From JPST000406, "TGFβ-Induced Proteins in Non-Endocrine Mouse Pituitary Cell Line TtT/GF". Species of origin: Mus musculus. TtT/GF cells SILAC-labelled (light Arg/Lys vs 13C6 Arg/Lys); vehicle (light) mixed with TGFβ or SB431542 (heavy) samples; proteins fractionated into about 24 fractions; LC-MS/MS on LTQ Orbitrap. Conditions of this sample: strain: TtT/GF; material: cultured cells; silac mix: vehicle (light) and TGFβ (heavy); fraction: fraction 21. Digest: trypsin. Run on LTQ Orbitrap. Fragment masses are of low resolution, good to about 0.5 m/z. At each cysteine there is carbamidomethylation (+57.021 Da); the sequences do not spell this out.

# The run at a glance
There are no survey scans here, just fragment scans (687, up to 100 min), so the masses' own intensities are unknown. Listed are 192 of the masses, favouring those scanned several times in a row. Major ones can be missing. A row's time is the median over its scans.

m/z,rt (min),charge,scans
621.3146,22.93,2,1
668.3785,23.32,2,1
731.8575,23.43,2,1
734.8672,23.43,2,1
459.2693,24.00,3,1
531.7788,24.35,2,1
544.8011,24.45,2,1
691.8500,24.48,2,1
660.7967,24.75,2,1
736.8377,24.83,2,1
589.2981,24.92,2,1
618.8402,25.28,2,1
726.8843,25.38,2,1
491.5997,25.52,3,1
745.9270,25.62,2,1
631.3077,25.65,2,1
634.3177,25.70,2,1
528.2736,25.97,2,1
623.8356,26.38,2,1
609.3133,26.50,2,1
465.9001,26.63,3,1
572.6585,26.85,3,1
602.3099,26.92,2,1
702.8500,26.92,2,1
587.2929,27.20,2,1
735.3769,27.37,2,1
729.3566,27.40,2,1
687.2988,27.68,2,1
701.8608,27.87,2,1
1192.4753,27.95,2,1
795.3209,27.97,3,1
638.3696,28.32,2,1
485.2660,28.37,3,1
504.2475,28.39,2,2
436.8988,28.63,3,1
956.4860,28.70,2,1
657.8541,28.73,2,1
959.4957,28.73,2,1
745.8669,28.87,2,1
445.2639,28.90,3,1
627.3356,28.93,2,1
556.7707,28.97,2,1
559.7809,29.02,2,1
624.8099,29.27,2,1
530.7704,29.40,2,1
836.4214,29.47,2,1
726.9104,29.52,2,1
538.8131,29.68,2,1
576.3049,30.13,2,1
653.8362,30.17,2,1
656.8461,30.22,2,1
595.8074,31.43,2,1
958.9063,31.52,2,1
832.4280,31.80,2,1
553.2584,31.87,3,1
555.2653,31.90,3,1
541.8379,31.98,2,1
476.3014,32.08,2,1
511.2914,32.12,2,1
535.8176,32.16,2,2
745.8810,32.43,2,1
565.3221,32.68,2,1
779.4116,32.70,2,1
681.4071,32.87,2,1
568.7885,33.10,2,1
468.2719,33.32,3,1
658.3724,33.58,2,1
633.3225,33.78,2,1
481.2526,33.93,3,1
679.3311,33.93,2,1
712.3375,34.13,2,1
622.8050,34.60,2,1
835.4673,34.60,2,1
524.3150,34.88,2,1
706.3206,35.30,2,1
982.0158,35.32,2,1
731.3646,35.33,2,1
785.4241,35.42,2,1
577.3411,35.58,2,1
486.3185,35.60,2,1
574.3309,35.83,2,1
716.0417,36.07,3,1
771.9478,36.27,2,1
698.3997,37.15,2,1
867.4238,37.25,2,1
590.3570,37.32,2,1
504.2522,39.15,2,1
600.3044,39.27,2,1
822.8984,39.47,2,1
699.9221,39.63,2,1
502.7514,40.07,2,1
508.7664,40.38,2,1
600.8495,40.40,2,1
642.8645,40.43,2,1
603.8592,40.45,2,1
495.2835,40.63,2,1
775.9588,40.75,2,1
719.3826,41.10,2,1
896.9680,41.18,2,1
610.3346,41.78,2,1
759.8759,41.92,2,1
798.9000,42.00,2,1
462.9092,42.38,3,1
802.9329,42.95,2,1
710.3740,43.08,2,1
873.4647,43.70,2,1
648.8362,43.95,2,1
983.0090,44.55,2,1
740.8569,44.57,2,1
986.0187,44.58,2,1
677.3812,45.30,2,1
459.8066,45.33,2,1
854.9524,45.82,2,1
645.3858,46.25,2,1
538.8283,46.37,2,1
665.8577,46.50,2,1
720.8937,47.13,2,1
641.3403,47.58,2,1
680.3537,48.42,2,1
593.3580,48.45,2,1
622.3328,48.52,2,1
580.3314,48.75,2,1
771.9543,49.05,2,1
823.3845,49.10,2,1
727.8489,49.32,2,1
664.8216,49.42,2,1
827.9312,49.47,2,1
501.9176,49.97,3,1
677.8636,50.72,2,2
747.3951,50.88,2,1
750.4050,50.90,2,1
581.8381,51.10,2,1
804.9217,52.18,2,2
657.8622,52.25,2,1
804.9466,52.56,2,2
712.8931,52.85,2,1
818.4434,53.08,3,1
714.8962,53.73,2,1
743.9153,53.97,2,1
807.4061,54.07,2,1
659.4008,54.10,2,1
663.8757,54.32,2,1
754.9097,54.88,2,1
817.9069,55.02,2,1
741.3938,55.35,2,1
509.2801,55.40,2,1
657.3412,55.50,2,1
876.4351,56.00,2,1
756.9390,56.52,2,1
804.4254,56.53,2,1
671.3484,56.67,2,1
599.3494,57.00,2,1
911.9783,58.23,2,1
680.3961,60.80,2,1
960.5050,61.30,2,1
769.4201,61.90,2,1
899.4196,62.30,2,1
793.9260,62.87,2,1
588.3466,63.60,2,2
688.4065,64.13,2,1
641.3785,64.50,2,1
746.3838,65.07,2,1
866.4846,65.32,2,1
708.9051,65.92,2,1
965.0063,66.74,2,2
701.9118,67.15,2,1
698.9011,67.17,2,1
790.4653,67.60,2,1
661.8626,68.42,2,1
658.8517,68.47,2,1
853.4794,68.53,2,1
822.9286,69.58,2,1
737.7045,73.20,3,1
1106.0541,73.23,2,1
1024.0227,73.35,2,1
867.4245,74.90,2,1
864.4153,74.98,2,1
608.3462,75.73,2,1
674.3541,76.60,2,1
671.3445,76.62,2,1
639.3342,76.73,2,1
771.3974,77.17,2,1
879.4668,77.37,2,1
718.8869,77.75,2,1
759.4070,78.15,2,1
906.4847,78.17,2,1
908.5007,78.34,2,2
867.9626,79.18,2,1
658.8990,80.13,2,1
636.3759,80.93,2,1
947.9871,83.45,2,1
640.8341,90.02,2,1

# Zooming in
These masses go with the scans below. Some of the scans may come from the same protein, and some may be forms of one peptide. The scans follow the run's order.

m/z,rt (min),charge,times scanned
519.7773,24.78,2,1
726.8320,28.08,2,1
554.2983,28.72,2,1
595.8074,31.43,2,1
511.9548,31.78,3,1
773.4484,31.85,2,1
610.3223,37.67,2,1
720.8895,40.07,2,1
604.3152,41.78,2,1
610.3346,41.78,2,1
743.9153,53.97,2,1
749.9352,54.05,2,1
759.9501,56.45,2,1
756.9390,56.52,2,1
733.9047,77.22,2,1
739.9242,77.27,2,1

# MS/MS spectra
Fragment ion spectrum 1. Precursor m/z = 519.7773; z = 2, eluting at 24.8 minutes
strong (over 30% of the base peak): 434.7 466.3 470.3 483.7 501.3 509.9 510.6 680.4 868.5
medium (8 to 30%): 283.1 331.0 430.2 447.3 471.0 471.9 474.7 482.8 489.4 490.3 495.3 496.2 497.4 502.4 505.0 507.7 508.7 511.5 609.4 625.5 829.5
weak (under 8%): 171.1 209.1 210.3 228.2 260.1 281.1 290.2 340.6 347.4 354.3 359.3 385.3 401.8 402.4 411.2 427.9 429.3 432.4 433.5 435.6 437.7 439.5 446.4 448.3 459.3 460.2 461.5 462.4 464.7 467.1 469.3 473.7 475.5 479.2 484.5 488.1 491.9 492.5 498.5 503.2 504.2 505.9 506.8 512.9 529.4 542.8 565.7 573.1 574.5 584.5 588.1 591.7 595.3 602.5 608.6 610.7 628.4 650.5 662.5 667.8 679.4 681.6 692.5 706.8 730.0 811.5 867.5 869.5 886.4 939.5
Marked peaks:
| m/z | ion |
|---|---|
| 609.4 | y5 |
| 680.4 | y6 +A |
| 868.5 | y8 +GM |
| 434.7 | y8²⁺ |
| 939.5 | y9 +A |
| 470.3 | y9²⁺ |
| 171.1 | b2 +VA |
| 228.2 | b3 +G |
| 359.3 | b4 +M |
| 430.2 | b5 +A |
| 529.4 | b6 +V |
| 829.5 | b8 +YH |
| 510.6 | prec-H2O²⁺ |
| 869.5 | y8 13C |
Match: VAGMAVYHGK[Label:13C(6)]
Certainty: very strong
From: E3 ubiquitin-protein ligase NEDD4 (Nedd4, P46935)

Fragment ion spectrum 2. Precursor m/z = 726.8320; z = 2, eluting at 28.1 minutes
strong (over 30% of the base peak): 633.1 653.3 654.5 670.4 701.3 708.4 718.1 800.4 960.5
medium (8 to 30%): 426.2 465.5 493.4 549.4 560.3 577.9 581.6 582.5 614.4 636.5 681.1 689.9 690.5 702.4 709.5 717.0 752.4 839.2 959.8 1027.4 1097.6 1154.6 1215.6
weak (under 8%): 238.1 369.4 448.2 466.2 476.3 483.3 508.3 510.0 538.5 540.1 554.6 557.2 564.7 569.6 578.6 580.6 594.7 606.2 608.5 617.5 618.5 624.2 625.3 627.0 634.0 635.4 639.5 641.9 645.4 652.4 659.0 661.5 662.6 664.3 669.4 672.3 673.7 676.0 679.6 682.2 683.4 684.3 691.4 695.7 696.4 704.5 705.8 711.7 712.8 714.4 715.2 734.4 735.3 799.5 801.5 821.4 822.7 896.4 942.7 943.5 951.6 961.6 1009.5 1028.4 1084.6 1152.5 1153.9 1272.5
Marked peaks:
| m/z | ion |
|---|---|
| 238.1 | y2 +GR[Label:13C(6)] |
| 369.4 | y3 +M |
| 426.2 | y4 +G |
| 557.2 | y5 +M |
| 614.4 | y6 +G |
| 701.3 | y7 +S |
| 800.4 | y8 +V |
| 960.5 | y9 +C |
| 1097.6 | y10 +H |
| 549.4 | y10²⁺ |
| 1154.6 | y11 +G |
| 577.9 | y11²⁺ |
| 670.4 | y13²⁺ +GQ |
| 493.4 | b5 |
| 653.3 | b6 +C |
| 752.4 | b7 +V |
| 839.2 | b8 +S |
| 896.4 | b9 +G |
| 1027.4 | b10 +M |
| 1084.6 | b11 +G |
| 1215.6 | b12 +M |
| 1272.5 | b13 +G |
| 633.1 | y12-H2O²⁺ |
| 476.3 | b5-NH3 |
| 635.4 | b6-H2O |
| 636.5 | b6-NH3 |
| 734.4 | b7-H2O |
| 821.4 | b8-H2O |
| 1009.5 | b10-H2O |
| 465.5 | a5 |
| 718.1 | prec-H2O²⁺ |
| 702.4 | y7 13C |
| 801.5 | y8 13C |
| 961.6 | y9 13C |
| 1028.4 | b10 13C |
Match: IGQGHCVSGMGMGR[Label:13C(6)]
Certainty: very strong
From: Fibrillin-1 (Fbn1, Q61554)

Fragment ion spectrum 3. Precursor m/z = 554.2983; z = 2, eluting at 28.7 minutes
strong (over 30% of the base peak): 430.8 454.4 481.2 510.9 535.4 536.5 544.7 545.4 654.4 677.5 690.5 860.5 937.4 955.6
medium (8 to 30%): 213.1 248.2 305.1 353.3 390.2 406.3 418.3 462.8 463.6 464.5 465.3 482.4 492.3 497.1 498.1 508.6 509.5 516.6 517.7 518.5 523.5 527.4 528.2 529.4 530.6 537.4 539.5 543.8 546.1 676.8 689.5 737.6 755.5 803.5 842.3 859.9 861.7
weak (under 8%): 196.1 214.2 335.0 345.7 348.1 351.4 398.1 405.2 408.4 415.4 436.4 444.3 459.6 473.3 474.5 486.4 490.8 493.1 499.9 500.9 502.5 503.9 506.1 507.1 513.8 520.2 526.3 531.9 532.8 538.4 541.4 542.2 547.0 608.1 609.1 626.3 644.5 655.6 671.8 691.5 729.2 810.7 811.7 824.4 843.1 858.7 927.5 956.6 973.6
Marked peaks:
| m/z | ion |
|---|---|
| 353.3 | y3 +SIK[Label:13C(6)] |
| 454.4 | y4 +T |
| 690.5 | y6 +HV |
| 803.5 | y7 +L |
| 860.5 | y8 +G |
| 430.8 | y8²⁺ |
| 510.9 | y9²⁺ +C |
| 248.2 | b2 +SC |
| 305.1 | b3 +G |
| 418.3 | b4 +L |
| 654.4 | b6 +HV |
| 755.5 | b7 +T |
| 842.3 | b8 +S |
| 955.6 | b9 +I |
| 436.4 | y4-H2O |
| 824.4 | b8-H2O |
| 390.2 | a4 |
| 626.3 | a6 |
| 545.4 | prec-H2O²⁺ |
| 655.6 | b6 13C |
| 691.5 | y6 13C |
| 861.7 | y8 13C |
| 956.6 | b9 13C |
Match: SCGLHVTSIK[Label:13C(6)]
Certainty: very strong
From: CTP synthase 1 (Ctps1, P70698)

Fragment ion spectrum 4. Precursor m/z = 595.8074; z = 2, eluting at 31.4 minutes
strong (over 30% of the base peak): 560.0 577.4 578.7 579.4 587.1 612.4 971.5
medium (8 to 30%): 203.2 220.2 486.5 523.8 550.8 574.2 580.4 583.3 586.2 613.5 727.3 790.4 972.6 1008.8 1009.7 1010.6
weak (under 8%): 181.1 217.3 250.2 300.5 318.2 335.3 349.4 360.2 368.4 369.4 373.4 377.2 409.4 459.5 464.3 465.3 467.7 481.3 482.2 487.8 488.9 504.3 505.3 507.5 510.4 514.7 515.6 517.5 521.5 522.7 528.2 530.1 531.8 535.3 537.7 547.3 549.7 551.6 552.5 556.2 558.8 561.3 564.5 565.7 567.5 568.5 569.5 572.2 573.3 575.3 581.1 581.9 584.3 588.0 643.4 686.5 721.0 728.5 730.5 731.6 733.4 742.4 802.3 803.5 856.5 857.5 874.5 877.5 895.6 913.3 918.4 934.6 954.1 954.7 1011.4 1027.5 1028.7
Marked peaks:
| m/z | ion |
|---|---|
| 181.1 | y1 +R[Label:13C(6)] |
| 335.3 | y3 +GP |
| 612.4 | y5 +YN |
| 727.3 | y6 +D |
| 874.5 | y7 +F |
| 971.5 | y8 +P |
| 486.5 | y8²⁺ |
| 220.2 | b2 +GR[Label:13C(6)] |
| 464.3 | b4 +PF |
| 579.4 | b5 +D |
| 742.4 | b6 +Y |
| 318.2 | y3-NH3 |
| 203.2 | b2-NH3 |
| 561.3 | b5-H2O |
| 587.1 | prec-H2O²⁺ |
| 580.4 | b5 13C |
| 613.5 | y5 13C |
| 972.6 | y8 13C |
Match: GR[Label:13C(6)]PFDYNGPR[Label:13C(6)]
Certainty: very strong
From: Protein disulfide-isomerase A4 (Pdia4, P08003)

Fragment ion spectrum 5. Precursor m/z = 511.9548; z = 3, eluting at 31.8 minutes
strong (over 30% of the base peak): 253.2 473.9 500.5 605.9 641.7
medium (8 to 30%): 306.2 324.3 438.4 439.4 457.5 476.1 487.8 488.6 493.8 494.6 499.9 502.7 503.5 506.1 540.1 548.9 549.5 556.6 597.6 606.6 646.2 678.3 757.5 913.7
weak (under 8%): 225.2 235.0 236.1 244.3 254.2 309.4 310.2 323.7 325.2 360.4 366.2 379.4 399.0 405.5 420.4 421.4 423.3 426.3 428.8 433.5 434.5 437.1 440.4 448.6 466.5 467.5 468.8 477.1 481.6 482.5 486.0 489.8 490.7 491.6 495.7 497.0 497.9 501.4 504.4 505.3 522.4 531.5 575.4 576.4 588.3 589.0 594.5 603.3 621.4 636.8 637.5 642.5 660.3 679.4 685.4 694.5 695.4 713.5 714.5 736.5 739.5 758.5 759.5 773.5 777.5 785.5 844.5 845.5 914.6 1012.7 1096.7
Marked peaks:
| m/z | ion |
|---|---|
| 244.3 | y2 +PK |
| 438.4 | y4 +PP |
| 594.5 | y5 +R |
| 757.5 | y6 +Y |
| 913.7 | y8 +GV |
| 457.5 | y8²⁺ |
| 1012.7 | y9 +V |
| 556.6 | y10²⁺ +V |
| 605.9 | y11²⁺ +V |
| 641.7 | y12²⁺ +A |
| 473.9 | y13³⁺ +H |
| 253.2 | b2 +DH |
| 423.3 | b4 +AV |
| 522.4 | b5 +V |
| 621.4 | b6 +V |
| 777.5 | b8 +GV |
| 1096.7 | b10 +YR |
| 548.9 | b10²⁺ |
| 597.6 | b11²⁺ +P |
| 646.2 | b12²⁺ +P |
| 694.5 | b13²⁺ +P |
| 739.5 | y6-H2O |
| 306.2 | b3-H2O |
| 225.2 | a2 |
| 324.3 | b3 or y3-NH3 |
| 506.1 | prec-H2O³⁺ |
| 758.5 | y6 13C |
| 914.6 | y8 13C |
Match: DHAVVVGVYRPPPK
Certainty: very strong
From: rRNA 2'-O-methyltransferase fibrillarin (Fbl, P35550) (or a close relative)

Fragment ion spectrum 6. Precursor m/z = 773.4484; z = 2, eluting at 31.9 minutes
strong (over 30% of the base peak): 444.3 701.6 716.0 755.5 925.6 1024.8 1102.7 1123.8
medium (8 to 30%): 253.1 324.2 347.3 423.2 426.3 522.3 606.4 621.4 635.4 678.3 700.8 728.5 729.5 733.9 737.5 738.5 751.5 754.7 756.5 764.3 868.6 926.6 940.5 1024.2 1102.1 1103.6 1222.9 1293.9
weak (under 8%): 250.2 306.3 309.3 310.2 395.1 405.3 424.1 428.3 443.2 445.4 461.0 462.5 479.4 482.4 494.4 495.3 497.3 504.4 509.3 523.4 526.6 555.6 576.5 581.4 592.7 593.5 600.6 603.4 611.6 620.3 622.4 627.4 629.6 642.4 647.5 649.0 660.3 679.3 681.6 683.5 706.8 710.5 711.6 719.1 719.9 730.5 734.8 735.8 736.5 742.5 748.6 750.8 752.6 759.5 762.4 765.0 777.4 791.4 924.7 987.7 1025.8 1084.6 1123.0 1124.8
Against scan 5, the neutral mass is about 12.04 Da heavier. Recurring here: that scan's b2, b4, b5 and b6. Shifted by that mass, divided by the ion's charge: that scan's y5 to 606.4, y8 to 925.6, y9 to 1024.8, y12²⁺ to 647.5.
Marked peaks:
| m/z | ion |
|---|---|
| 250.2 | y2 +PK[Label:13C(6)] |
| 347.3 | y3 +P |
| 444.3 | y4 +P |
| 606.4 | y5 +R[Label:13C(6)] |
| 868.6 | y7 +VY |
| 925.6 | y8 +G |
| 1024.8 | y9 +V |
| 1123.8 | y10 +V |
| 1222.9 | y11 +V |
| 1293.9 | y12 +A |
| 647.5 | y12²⁺ |
| 716.0 | y13²⁺ +H |
| 253.1 | b2 +DH |
| 324.2 | b3 +A |
| 423.2 | b4 +V |
| 522.3 | b5 +V |
| 621.4 | b6 +V |
| 678.3 | b7 +G |
| 940.5 | b9 +VY |
| 1102.7 | b10 +R[Label:13C(6)] |
| 426.3 | y4-H2O |
| 751.5 | y6-H2O |
| 306.3 | b3-H2O |
| 405.3 | b4-H2O |
| 603.4 | b6-H2O |
| 759.5 | b8-H2O |
| 1084.6 | b10-H2O |
| 494.4 | a5 |
| 424.1 | b4 13C |
| 445.4 | y4 13C |
| 523.4 | b5 13C |
| 622.4 | b6 13C |
| 679.3 | b7 13C |
| 926.6 | y8 13C |
| 1025.8 | y9 13C |
| 1103.6 | b10 13C |
| 1124.8 | y10 13C |
Match: DHAVVVGVYR[Label:13C(6)]PPPK[Label:13C(6)]
Certainty: very strong
From: rRNA 2'-O-methyltransferase fibrillarin (Fbl, P35550) (or a close relative)

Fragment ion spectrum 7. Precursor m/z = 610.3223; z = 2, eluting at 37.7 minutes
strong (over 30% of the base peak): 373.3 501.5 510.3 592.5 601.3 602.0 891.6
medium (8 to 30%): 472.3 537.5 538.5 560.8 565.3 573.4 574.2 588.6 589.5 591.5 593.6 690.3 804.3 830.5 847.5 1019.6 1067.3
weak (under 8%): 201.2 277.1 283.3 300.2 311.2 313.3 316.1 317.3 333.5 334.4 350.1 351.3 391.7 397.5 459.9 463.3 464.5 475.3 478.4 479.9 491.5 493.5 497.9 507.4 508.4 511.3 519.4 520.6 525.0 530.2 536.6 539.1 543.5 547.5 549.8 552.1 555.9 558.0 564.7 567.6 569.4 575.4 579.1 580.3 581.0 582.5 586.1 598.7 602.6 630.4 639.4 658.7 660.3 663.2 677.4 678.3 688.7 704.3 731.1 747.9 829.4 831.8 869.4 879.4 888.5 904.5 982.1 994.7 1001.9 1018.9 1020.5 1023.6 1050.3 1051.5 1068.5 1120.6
Marked peaks:
| m/z | ion |
|---|---|
| 316.1 | y2 +YK[Label:13C(6)] |
| 373.3 | y3 +G |
| 472.3 | y4 +V |
| 543.5 | y5 +A |
| 690.3 | y6 +F |
| 804.3 | y7 +N |
| 891.6 | y8 +S |
| 1019.6 | y9 +Q |
| 510.3 | y9²⁺ |
| 1120.6 | y10 +T |
| 560.8 | y10²⁺ |
| 201.2 | b2 +VT |
| 530.2 | b5 +QSN |
| 677.4 | b6 +F |
| 847.5 | b8 +AV |
| 904.5 | b9 +G |
| 1067.3 | b10 +Y |
| 501.5 | y9-H2O²⁺ |
| 311.2 | b3-H2O |
| 660.3 | b6-NH3 |
| 829.4 | b8-H2O |
| 830.5 | b8-NH3 |
| 601.3 | prec-H2O²⁺ |
| 1020.5 | y9 13C |
| 1068.5 | b10 13C |
Match: VTQSNFAVGYK[Label:13C(6)]
Certainty: very strong
From: Non-selective voltage-gated ion channel VDAC1 (Vdac1, Q60932)

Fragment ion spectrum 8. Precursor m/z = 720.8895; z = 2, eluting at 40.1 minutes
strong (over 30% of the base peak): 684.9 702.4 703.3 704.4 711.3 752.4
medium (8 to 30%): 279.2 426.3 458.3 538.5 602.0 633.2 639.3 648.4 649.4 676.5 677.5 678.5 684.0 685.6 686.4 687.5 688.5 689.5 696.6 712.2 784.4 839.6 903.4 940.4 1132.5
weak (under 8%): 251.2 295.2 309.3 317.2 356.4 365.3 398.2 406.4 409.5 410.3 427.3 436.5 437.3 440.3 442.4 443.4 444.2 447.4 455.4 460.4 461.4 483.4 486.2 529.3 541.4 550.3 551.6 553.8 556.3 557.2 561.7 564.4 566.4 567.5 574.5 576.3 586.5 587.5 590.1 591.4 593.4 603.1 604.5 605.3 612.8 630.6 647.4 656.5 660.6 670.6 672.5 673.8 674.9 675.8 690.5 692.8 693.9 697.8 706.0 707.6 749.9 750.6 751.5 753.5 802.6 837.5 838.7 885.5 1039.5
Marked peaks:
| m/z | ion |
|---|---|
| 309.3 | y2 +QR[Label:13C(6)] |
| 437.3 | y3 +Q |
| 538.5 | y4 +T |
| 639.3 | y5 +T |
| 752.4 | y6 +L |
| 839.6 | y7 +S |
| 940.4 | y8 +T |
| 802.6 | b8 |
| 903.4 | b9 +T |
| 1132.5 | b11 +TQ |
| 784.4 | b8-H2O |
| 885.5 | b9-H2O |
| 753.5 | y6 13C |
Match: NVTSVTSLTTQQR[Label:13C(6)]
Certainty: strong
From: Myb-binding protein 1A (Mybbp1a, Q7TPV4)

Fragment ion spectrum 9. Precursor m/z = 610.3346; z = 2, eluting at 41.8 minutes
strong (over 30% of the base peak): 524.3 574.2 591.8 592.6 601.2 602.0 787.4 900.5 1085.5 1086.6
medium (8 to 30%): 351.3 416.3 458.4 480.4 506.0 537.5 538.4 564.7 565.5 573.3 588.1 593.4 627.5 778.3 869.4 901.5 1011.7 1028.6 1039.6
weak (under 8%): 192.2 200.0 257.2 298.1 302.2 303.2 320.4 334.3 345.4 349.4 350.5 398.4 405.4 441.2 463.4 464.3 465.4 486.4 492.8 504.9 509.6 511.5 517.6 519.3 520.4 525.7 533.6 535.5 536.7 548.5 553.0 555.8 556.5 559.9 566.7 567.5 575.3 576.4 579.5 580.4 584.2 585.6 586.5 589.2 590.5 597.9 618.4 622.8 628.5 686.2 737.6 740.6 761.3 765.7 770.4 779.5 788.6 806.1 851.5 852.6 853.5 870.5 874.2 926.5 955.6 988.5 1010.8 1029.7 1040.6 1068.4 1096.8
Marked peaks:
| m/z | ion |
|---|---|
| 351.3 | y3 +GLR[Label:13C(6)] |
| 480.4 | y4 +E |
| 627.5 | y5 +F |
| 787.4 | y6 +C |
| 900.5 | y7 +L |
| 1028.6 | y8 +Q |
| 1085.5 | y9 +G |
| 192.2 | b2 +K[Label:13C(6)]G |
| 320.4 | b3 +Q |
| 869.4 | b7 |
| 926.5 | b8 +G |
| 1039.6 | b9 +L |
| 334.3 | y3-NH3 |
| 770.4 | y6-NH3 |
| 506.0 | y8-H2O²⁺ |
| 302.2 | b3-H2O |
| 303.2 | b3-NH3 |
| 416.3 | b4-NH3 |
| 851.5 | b7-H2O |
| 405.4 | a4 |
| 1011.7 | a9 or y8-NH3 |
| 601.2 | prec-H2O²⁺ |
| 628.5 | y5 13C |
| 870.5 | b7 13C |
| 901.5 | y7 13C |
| 1029.7 | y8 13C |
| 1040.6 | b9 13C |
| 1086.6 | y9 13C |
Match: K[Label:13C(6)]GQLCFEGLR[Label:13C(6)]
Certainty: very strong
From: Plectin (Plec, Q9QXS1)

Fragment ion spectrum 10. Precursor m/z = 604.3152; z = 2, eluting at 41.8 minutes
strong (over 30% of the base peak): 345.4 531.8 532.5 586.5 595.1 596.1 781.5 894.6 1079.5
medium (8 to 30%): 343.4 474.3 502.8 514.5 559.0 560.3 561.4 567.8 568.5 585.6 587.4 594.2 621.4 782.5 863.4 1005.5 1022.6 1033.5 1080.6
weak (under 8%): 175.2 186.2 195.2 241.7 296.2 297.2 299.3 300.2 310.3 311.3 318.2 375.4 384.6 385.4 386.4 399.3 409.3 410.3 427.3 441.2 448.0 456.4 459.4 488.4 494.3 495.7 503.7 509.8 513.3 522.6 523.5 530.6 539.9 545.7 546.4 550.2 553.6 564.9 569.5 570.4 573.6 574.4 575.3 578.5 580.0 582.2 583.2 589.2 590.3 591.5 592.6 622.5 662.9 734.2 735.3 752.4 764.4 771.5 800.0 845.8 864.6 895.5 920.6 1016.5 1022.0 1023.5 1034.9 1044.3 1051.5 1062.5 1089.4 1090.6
Marked peaks:
| m/z | ion |
|---|---|
| 175.2 | y1 +R |
| 345.4 | y3 +GL |
| 474.3 | y4 +E |
| 621.4 | y5 +F |
| 781.5 | y6 +C |
| 894.6 | y7 +L |
| 1022.6 | y8 +Q |
| 1079.5 | y9 +G |
| 186.2 | b2 +KG |
| 427.3 | b4 +QL |
| 587.4 | b5 +C |
| 863.4 | b7 +FE |
| 920.6 | b8 +G |
| 1033.5 | b9 +L |
| 456.4 | y4-H2O |
| 764.4 | y6-NH3 |
| 502.8 | y8-H2O²⁺ |
| 296.2 | b3-H2O |
| 297.2 | b3-NH3 |
| 409.3 | b4-H2O |
| 410.3 | b4-NH3 |
| 1016.5 | b9-NH3 |
| 399.3 | a4 |
| 1005.5 | y8-NH3 or a9 |
| 595.1 | prec-H2O²⁺ |
| 622.5 | y5 13C |
| 782.5 | y6 13C |
| 864.6 | b7 13C |
| 895.5 | y7 13C |
| 1023.5 | y8 13C |
| 1080.6 | y9 13C |
Match: KGQLCFEGLR
Certainty: very strong
From: Plectin (Plec, Q9QXS1)

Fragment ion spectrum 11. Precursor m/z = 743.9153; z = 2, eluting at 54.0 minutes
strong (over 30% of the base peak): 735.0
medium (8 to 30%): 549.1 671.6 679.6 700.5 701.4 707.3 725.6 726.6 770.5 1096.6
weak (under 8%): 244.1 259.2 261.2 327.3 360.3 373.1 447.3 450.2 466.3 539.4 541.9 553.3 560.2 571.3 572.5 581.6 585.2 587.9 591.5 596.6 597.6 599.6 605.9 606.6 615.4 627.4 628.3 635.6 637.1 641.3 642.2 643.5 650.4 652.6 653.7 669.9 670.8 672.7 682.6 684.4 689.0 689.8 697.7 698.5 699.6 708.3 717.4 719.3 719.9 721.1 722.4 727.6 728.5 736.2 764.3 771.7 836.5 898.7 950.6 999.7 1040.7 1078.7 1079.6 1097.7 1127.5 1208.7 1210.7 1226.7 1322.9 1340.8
Marked peaks:
| m/z | ion |
|---|---|
| 261.2 | y2 +NK |
| 447.3 | y4 +SV |
| 770.5 | y7 +PLL |
| 898.7 | y8 +K |
| 999.7 | y9 +T |
| 1096.6 | y10 +P |
| 549.1 | y10²⁺ |
| 605.9 | y11²⁺ +N |
| 679.6 | y12²⁺ +F |
| 1040.7 | b9 |
| 1226.7 | b11 +SV |
| 373.1 | b3-H2O |
| 571.3 | b5-H2O |
| 700.5 | b6-NH3 |
| 735.0 | prec-H2O²⁺ |
| 572.5 | b5-H2O 13C |
| 771.7 | y7 13C |
| 1097.7 | y10 13C |
Match: EFNPTKPLLSVNK
Certainty: very strong
From: Ataxin-2-like protein (Atxn2l, Q7TQH0)

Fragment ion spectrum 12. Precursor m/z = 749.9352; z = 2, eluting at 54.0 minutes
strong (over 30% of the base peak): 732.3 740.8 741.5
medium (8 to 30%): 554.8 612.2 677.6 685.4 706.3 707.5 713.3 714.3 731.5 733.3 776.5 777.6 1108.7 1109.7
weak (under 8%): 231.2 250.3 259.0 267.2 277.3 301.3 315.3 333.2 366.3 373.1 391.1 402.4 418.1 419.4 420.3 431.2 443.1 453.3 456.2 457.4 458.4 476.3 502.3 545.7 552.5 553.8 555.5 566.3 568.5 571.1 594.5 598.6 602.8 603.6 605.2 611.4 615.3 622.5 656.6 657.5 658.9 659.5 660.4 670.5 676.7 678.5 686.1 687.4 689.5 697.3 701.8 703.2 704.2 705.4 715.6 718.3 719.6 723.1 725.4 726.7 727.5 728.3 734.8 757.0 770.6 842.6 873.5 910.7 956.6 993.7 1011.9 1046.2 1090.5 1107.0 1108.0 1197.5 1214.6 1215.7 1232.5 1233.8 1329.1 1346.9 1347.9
Compared with scan 11, this peptide measures about 12.04 Da heavier. Moved by the same mass, divided by the ion's charge: scan 11's y8 to 910.7, y10 to 1108.7, y10²⁺ to 554.8, y11²⁺ to 612.2, y12²⁺ to 685.4.
Marked peaks:
| m/z | ion |
|---|---|
| 267.2 | y2 +NK[Label:13C(6)] |
| 453.3 | y4 +SV |
| 566.3 | y5 +L |
| 776.5 | y7 +PL |
| 910.7 | y8 +K[Label:13C(6)] |
| 1108.7 | y10 +PT |
| 554.8 | y10²⁺ |
| 612.2 | y11²⁺ +N |
| 685.4 | y12²⁺ +F |
| 391.1 | b3 +EFN |
| 1232.5 | b11 |
| 993.7 | y9-H2O |
| 259.0 | b2-H2O |
| 373.1 | b3-H2O |
| 571.1 | b5-H2O |
| 705.4 | b6-H2O |
| 706.3 | b6-NH3 |
| 1214.6 | b11-H2O |
| 740.8 | prec-H2O²⁺ |
| 777.6 | y7 13C |
| 1109.7 | y10 13C |
Match: EFNPTK[Label:13C(6)]PLLSVNK[Label:13C(6)]
Certainty: very strong
From: Ataxin-2-like protein (Atxn2l, Q7TQH0)

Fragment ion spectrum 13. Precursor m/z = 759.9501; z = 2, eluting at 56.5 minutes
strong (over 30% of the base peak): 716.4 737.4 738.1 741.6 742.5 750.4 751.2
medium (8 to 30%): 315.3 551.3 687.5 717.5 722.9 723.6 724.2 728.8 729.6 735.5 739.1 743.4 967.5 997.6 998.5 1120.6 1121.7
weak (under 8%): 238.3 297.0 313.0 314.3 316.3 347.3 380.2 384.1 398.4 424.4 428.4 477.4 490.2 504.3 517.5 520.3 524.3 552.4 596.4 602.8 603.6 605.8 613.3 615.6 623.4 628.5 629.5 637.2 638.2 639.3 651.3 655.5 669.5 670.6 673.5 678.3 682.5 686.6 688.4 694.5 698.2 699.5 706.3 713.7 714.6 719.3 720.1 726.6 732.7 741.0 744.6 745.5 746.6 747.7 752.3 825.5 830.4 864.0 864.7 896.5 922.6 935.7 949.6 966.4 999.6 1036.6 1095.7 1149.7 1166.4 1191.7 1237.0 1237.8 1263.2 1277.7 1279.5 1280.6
Marked peaks:
| m/z | ion |
|---|---|
| 424.4 | y4 |
| 623.4 | y6 +AQ |
| 935.7 | y10 |
| 1036.6 | y11 +T |
| 1277.7 | y13 +QL |
| 655.5 | b6 |
| 825.5 | b8 +LG |
| 896.5 | b9 +A |
| 967.5 | b10 +A |
| 1095.7 | b11 +Q |
| 949.6 | b10-H2O |
| 751.2 | prec-H2O²⁺ |
Match: IQQLTALGAAQATVK[Label:13C(6)]
Certainty: very strong
From: Prefoldin subunit 5 (Pfdn5, Q9WU28)

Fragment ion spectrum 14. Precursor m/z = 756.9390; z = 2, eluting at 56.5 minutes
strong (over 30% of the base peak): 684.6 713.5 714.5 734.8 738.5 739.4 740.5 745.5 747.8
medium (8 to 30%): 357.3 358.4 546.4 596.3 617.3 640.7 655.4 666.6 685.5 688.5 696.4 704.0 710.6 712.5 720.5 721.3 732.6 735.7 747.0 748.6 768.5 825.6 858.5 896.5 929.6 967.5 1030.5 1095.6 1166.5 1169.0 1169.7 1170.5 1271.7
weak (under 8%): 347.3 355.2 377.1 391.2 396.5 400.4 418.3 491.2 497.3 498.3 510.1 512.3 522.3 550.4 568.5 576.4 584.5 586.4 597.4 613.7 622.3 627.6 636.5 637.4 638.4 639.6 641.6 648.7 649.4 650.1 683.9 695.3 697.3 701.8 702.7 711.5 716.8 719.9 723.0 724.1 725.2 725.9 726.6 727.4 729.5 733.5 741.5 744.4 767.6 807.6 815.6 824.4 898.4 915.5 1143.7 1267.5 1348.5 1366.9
Against scan 13, the neutral mass is about 6.02 Da lighter. Recurring here: that scan's b6, b8, b9, b10 and b11. Moved by the same mass: scan 13's y4 to 418.3, y6 to 617.3, y10 to 929.6, y11 to 1030.5, y13 to 1271.7.
Marked peaks:
| m/z | ion |
|---|---|
| 347.3 | y3 +TVK |
| 418.3 | y4 +A |
| 546.4 | y5 +Q |
| 617.3 | y6 +A |
| 688.5 | y7 +A |
| 745.5 | y8 +G |
| 858.5 | y9 +L |
| 929.6 | y10 +A |
| 1030.5 | y11 +T |
| 1143.7 | y12 +L |
| 1271.7 | y13 +Q |
| 584.5 | b5 |
| 655.4 | b6 +A |
| 768.5 | b7 +L |
| 825.6 | b8 +G |
| 896.5 | b9 +A |
| 967.5 | b10 +A |
| 1095.6 | b11 +Q |
| 1166.5 | b12 +A |
| 1366.9 | b14 +TV |
| 400.4 | y4-H2O |
| 807.6 | b8-H2O |
| 747.8 | prec-H2O²⁺ |
Match: IQQLTALGAAQATVK
Certainty: very strong
From: Prefoldin subunit 5 (Pfdn5, Q9WU28)

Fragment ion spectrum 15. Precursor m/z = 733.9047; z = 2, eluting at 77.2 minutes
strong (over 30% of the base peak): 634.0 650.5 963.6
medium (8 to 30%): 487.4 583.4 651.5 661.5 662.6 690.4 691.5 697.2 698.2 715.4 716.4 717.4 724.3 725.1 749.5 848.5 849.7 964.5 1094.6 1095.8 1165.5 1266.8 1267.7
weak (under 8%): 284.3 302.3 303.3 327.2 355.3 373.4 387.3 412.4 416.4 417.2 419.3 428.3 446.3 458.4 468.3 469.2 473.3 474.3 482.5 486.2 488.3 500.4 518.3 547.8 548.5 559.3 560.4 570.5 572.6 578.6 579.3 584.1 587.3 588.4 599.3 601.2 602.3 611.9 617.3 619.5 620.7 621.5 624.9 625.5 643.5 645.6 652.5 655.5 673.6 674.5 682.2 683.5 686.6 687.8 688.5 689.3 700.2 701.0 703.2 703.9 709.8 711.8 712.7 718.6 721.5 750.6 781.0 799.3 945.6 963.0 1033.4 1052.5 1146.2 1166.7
Marked peaks:
| m/z | ion |
|---|---|
| 303.3 | y2 +KR |
| 416.4 | y3 +L |
| 487.4 | y4 +A |
| 650.5 | y5 +Y |
| 749.5 | y6 +V |
| 848.5 | y7 +V |
| 963.6 | y8 +D |
| 1094.6 | y9 +M |
| 547.8 | y9²⁺ |
| 1165.5 | y10 +A |
| 583.4 | y10²⁺ |
| 1266.8 | y11 +T |
| 634.0 | y11²⁺ |
| 302.3 | b3 +TVT |
| 373.4 | b4 +A |
| 945.6 | y8-H2O |
| 284.3 | b3-H2O |
| 355.3 | b4-H2O |
| 486.2 | b5-H2O |
| 799.3 | b8-H2O |
| 1033.4 | b10-H2O |
| 725.1 | prec-H2O²⁺ |
| 488.3 | y4 13C |
| 651.5 | y5 13C |
| 750.6 | y6 13C |
| 849.7 | y7 13C |
| 964.5 | y8 13C |
| 1095.8 | y9 13C |
| 1267.7 | y11 13C |
Match: TVTAMDVVYALKR
Certainty: very strong
From: Histone H4 (H4c1, P62806)

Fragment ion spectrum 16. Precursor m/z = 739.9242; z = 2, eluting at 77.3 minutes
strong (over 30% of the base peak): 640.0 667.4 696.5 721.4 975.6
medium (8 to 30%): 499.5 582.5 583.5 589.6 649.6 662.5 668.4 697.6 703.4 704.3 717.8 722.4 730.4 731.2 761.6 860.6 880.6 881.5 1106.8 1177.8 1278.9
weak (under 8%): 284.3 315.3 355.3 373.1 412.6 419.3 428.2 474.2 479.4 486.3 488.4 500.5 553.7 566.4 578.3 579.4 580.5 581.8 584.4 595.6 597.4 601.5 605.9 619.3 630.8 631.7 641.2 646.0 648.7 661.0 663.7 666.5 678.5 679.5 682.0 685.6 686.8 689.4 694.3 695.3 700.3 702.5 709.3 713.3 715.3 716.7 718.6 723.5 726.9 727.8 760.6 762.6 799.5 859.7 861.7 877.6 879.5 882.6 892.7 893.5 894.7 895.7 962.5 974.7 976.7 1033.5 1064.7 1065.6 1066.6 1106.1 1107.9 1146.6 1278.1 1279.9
Against scan 15, the neutral mass is about 12.04 Da heavier. Moved by the same mass: scan 15's y2 to 315.3, y4 to 499.5, y5 to 662.5, y6 to 761.6, y7 to 860.6.
Marked peaks:
| m/z | ion |
|---|---|
| 315.3 | y2 +K[Label:13C(6)]R[Label:13C(6)] |
| 499.5 | y4 +AL |
| 662.5 | y5 +Y |
| 761.6 | y6 +V |
| 860.6 | y7 +V |
| 975.6 | y8 +D |
| 1106.8 | y9 +M |
| 1177.8 | y10 +A |
| 589.6 | y10²⁺ |
| 1278.9 | y11 +T |
| 640.0 | y11²⁺ |
| 619.3 | b6 |
| 284.3 | b3-H2O |
| 355.3 | b4-H2O |
| 486.3 | b5-H2O |
| 799.5 | b8-H2O |
| 962.5 | b9-H2O |
| 1033.5 | b10-H2O |
| 1146.6 | b11-H2O |
| 731.2 | prec-H2O²⁺ |
| 500.5 | y4 13C |
| 762.6 | y6 13C |
| 861.7 | y7 13C |
| 976.7 | y8 13C |
| 1107.9 | y9 13C |
| 1279.9 | y11 13C |
Match: TVTAMDVVYALK[Label:13C(6)]R[Label:13C(6)]
Certainty: very strong
From: Histone H4 (H4c1, P62806)

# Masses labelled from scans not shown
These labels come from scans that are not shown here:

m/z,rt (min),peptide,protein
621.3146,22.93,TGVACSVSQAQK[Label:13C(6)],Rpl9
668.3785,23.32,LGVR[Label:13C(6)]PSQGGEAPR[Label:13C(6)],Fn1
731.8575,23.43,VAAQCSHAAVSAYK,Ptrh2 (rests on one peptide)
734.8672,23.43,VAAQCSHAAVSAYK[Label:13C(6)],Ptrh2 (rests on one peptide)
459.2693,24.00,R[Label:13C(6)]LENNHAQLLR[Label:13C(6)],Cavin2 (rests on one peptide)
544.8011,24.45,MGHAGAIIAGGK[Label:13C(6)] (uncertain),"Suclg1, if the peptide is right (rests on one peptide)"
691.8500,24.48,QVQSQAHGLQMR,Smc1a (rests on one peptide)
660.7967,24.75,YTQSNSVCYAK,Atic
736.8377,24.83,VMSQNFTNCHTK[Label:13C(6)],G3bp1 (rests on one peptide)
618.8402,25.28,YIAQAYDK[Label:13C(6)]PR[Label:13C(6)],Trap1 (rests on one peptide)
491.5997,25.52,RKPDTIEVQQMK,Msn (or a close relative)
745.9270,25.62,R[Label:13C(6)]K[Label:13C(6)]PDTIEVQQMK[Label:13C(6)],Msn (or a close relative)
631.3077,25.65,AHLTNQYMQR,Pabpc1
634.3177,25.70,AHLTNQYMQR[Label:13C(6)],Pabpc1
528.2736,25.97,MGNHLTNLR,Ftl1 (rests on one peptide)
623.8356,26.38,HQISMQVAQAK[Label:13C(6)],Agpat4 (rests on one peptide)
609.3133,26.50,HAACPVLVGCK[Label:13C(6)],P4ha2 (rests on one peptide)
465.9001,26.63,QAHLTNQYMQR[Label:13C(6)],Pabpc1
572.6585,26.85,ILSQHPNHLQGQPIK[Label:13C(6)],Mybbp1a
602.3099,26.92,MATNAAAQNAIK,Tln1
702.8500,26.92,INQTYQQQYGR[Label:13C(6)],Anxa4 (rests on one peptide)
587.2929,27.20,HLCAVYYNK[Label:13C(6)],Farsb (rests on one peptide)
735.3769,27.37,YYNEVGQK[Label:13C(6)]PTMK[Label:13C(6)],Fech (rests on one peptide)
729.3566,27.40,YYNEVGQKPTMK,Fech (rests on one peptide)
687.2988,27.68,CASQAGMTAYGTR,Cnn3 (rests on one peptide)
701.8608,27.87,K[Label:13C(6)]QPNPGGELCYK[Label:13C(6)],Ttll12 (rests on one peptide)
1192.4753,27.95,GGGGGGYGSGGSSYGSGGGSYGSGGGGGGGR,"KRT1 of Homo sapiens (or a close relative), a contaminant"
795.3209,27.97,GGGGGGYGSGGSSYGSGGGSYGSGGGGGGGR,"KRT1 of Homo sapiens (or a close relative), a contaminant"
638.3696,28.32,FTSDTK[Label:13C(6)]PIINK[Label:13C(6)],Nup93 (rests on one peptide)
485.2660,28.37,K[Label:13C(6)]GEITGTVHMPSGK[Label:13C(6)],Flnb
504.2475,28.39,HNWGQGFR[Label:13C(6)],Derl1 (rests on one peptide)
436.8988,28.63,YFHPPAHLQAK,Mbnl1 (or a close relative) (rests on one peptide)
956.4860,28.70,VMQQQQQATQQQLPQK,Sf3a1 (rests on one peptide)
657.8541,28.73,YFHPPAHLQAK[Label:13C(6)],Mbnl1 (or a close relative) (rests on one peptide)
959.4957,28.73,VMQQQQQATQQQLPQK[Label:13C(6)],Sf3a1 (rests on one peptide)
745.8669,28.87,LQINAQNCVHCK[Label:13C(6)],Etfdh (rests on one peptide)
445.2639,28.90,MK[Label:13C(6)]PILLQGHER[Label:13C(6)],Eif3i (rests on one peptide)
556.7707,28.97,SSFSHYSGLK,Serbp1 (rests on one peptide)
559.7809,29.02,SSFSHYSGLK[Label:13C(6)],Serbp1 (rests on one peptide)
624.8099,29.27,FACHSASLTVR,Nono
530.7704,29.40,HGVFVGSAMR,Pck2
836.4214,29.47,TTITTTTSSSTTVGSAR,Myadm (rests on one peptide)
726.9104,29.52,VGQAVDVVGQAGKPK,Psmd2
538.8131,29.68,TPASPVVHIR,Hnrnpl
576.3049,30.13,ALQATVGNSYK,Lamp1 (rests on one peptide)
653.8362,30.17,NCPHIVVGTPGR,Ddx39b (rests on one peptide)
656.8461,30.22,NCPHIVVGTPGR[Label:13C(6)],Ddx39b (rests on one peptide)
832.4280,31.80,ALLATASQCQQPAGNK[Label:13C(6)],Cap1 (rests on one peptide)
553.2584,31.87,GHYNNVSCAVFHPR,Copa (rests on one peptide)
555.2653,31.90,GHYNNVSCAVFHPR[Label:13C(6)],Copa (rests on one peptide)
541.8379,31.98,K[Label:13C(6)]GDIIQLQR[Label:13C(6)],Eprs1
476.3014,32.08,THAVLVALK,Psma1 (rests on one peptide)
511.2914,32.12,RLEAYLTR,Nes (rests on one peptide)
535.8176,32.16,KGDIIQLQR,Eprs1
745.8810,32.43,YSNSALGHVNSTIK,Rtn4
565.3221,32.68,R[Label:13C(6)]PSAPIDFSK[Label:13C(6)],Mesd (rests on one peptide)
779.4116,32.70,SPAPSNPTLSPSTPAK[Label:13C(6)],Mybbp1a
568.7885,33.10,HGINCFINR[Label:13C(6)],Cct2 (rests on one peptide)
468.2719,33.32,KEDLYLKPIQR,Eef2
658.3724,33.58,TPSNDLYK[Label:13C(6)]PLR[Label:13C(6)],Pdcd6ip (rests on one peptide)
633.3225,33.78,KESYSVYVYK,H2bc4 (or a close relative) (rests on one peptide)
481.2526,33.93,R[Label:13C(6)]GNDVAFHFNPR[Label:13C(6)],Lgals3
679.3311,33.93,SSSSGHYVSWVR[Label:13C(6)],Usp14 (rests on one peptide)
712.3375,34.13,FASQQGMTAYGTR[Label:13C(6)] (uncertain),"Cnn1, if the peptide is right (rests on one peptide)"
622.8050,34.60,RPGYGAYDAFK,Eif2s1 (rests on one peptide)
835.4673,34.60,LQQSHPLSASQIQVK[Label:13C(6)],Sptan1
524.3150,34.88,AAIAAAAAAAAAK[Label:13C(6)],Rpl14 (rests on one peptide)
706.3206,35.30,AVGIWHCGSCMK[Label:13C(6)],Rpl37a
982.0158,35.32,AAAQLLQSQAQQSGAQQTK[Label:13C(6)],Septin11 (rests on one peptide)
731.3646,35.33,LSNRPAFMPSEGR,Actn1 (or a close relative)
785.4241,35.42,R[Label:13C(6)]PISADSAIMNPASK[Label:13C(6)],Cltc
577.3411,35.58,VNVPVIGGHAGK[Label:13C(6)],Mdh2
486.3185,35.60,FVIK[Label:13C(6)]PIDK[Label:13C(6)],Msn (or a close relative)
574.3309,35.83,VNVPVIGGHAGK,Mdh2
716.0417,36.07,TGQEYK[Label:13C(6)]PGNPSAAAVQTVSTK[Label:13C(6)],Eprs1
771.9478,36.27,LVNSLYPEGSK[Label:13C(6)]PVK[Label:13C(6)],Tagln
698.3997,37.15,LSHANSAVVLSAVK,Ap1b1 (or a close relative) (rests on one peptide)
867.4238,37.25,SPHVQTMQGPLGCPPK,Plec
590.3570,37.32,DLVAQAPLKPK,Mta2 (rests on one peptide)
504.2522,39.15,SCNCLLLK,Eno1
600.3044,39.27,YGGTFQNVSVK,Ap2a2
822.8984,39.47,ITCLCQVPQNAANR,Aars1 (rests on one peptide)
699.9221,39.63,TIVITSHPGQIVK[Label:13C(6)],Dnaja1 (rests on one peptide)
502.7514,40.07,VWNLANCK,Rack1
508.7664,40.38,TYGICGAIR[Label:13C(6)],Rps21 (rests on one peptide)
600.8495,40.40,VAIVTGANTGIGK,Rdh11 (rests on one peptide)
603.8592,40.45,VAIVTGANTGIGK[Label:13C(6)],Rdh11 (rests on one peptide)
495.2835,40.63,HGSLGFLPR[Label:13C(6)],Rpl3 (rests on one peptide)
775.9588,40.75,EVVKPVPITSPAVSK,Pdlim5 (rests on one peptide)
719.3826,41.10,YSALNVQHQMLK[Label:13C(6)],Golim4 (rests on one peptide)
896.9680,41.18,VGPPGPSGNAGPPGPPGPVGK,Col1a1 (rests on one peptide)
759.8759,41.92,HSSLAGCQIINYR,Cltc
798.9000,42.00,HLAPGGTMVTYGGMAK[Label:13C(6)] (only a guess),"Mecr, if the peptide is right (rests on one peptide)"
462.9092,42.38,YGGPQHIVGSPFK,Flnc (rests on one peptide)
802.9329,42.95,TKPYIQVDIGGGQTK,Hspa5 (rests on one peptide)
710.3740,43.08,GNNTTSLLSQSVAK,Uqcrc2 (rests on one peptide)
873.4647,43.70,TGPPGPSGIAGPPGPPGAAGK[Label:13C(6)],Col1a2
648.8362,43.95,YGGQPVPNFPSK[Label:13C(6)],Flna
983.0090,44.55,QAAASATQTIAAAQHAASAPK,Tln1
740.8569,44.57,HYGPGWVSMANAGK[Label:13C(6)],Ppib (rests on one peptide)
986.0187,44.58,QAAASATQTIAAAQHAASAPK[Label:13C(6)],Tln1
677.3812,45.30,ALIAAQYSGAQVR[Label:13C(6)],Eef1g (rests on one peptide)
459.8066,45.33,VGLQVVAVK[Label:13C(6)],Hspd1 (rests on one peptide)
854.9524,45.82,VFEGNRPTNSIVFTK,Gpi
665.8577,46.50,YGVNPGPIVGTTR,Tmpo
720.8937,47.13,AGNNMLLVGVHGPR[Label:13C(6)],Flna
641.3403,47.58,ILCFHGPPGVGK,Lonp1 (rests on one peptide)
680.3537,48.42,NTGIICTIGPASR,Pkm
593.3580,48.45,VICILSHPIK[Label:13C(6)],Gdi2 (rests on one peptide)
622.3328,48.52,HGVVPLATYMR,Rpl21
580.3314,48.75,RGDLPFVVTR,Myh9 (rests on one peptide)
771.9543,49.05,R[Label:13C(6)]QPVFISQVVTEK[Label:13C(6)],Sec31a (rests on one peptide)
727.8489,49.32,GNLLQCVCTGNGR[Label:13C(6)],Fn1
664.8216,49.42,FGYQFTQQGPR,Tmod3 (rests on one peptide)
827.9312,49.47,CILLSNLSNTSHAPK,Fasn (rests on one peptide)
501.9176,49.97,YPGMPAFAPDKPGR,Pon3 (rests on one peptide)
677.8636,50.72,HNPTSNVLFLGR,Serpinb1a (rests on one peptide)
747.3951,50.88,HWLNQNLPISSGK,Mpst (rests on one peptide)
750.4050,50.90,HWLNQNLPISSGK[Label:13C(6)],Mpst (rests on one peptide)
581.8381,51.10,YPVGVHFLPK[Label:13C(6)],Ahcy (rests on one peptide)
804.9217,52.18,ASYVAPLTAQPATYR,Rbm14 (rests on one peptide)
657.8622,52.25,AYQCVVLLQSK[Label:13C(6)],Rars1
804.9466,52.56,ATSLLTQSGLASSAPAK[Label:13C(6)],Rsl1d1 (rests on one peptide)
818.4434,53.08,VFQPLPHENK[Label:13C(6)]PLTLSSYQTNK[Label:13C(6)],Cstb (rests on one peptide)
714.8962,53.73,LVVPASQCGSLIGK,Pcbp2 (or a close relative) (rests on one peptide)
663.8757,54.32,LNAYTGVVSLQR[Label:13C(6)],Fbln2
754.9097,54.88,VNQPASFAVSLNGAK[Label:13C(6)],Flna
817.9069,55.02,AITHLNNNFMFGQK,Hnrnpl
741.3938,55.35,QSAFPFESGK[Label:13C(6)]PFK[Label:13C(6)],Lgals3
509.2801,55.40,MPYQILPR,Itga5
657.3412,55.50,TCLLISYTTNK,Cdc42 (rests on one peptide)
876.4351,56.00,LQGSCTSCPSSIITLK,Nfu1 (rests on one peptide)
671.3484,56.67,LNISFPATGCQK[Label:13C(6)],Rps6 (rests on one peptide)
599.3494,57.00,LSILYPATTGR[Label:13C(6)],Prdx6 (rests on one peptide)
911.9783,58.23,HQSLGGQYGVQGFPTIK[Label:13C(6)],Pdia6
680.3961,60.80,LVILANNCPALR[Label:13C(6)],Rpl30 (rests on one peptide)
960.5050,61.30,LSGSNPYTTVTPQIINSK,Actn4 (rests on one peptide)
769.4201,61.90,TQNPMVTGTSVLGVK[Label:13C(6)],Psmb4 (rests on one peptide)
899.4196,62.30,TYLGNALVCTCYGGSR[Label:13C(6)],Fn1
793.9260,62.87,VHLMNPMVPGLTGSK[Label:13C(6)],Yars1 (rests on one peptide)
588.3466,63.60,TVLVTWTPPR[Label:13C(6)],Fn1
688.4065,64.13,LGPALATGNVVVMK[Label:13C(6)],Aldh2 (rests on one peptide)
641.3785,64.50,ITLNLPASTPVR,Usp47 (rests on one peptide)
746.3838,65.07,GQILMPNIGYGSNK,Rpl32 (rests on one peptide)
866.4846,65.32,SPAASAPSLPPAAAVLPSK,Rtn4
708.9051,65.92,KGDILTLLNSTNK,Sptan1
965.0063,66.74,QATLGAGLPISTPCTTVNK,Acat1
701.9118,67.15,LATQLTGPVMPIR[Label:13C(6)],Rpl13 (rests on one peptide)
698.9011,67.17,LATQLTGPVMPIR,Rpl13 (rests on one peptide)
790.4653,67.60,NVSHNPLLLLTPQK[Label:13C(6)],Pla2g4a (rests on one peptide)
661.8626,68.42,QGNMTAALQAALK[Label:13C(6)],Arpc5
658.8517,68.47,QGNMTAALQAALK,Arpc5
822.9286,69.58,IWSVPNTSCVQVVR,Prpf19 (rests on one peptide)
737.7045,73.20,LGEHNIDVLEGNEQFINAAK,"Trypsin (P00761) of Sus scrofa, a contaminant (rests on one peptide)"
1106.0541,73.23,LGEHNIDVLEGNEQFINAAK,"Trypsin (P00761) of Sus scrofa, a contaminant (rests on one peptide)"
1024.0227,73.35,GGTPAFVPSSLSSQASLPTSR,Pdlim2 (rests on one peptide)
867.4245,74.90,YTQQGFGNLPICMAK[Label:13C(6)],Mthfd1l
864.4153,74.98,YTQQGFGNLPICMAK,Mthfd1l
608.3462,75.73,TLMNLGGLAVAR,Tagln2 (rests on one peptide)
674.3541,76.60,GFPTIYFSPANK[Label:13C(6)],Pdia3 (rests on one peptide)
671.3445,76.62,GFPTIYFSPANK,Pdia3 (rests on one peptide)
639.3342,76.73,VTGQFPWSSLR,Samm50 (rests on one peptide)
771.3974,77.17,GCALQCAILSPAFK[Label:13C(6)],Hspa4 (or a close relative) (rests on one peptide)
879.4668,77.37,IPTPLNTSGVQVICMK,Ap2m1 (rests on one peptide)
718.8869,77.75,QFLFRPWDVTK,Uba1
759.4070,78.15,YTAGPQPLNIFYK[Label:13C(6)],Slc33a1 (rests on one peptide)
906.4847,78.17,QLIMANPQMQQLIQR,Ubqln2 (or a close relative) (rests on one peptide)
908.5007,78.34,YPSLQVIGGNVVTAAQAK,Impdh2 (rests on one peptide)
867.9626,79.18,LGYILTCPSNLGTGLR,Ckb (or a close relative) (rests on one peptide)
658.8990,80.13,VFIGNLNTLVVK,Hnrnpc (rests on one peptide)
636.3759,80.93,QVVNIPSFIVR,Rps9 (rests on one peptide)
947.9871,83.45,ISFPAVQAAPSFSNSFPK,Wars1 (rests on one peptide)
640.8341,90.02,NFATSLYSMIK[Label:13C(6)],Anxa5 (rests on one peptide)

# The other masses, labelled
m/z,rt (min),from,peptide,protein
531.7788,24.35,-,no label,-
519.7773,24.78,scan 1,VAGMAVYHGK[Label:13C(6)],Nedd4
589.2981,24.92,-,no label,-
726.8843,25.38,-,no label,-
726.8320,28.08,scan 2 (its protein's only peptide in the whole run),IGQGHCVSGMGMGR[Label:13C(6)],Fbn1 (rests on one peptide)
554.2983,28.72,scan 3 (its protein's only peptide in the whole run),SCGLHVTSIK[Label:13C(6)],Ctps1 (rests on one peptide)
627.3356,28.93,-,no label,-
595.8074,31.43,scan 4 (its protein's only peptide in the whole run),GR[Label:13C(6)]PFDYNGPR[Label:13C(6)],Pdia4 (rests on one peptide)
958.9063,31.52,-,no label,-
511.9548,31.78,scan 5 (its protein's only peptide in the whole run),DHAVVVGVYRPPPK,Fbl (or a close relative) (rests on one peptide)
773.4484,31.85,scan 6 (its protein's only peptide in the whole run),DHAVVVGVYR[Label:13C(6)]PPPK[Label:13C(6)],Fbl (or a close relative) (rests on one peptide)
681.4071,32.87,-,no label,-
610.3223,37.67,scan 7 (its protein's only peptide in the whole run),VTQSNFAVGYK[Label:13C(6)],Vdac1 (rests on one peptide)
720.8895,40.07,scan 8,NVTSVTSLTTQQR[Label:13C(6)],Mybbp1a
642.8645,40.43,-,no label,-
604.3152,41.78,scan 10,KGQLCFEGLR,Plec
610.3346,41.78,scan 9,K[Label:13C(6)]GQLCFEGLR[Label:13C(6)],Plec
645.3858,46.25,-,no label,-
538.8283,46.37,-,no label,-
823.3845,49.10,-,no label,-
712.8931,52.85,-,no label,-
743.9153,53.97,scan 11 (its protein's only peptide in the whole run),EFNPTKPLLSVNK,Atxn2l (rests on one peptide)
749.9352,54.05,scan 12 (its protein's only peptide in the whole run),EFNPTK[Label:13C(6)]PLLSVNK[Label:13C(6)],Atxn2l (rests on one peptide)
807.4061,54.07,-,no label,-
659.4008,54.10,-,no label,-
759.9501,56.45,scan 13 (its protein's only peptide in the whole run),IQQLTALGAAQATVK[Label:13C(6)],Pfdn5 (rests on one peptide)
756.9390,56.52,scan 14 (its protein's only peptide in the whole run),IQQLTALGAAQATVK,Pfdn5 (rests on one peptide)
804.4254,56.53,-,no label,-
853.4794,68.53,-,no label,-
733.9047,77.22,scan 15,TVTAMDVVYALKR,H4c1
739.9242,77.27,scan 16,TVTAMDVVYALK[Label:13C(6)]R[Label:13C(6)],H4c1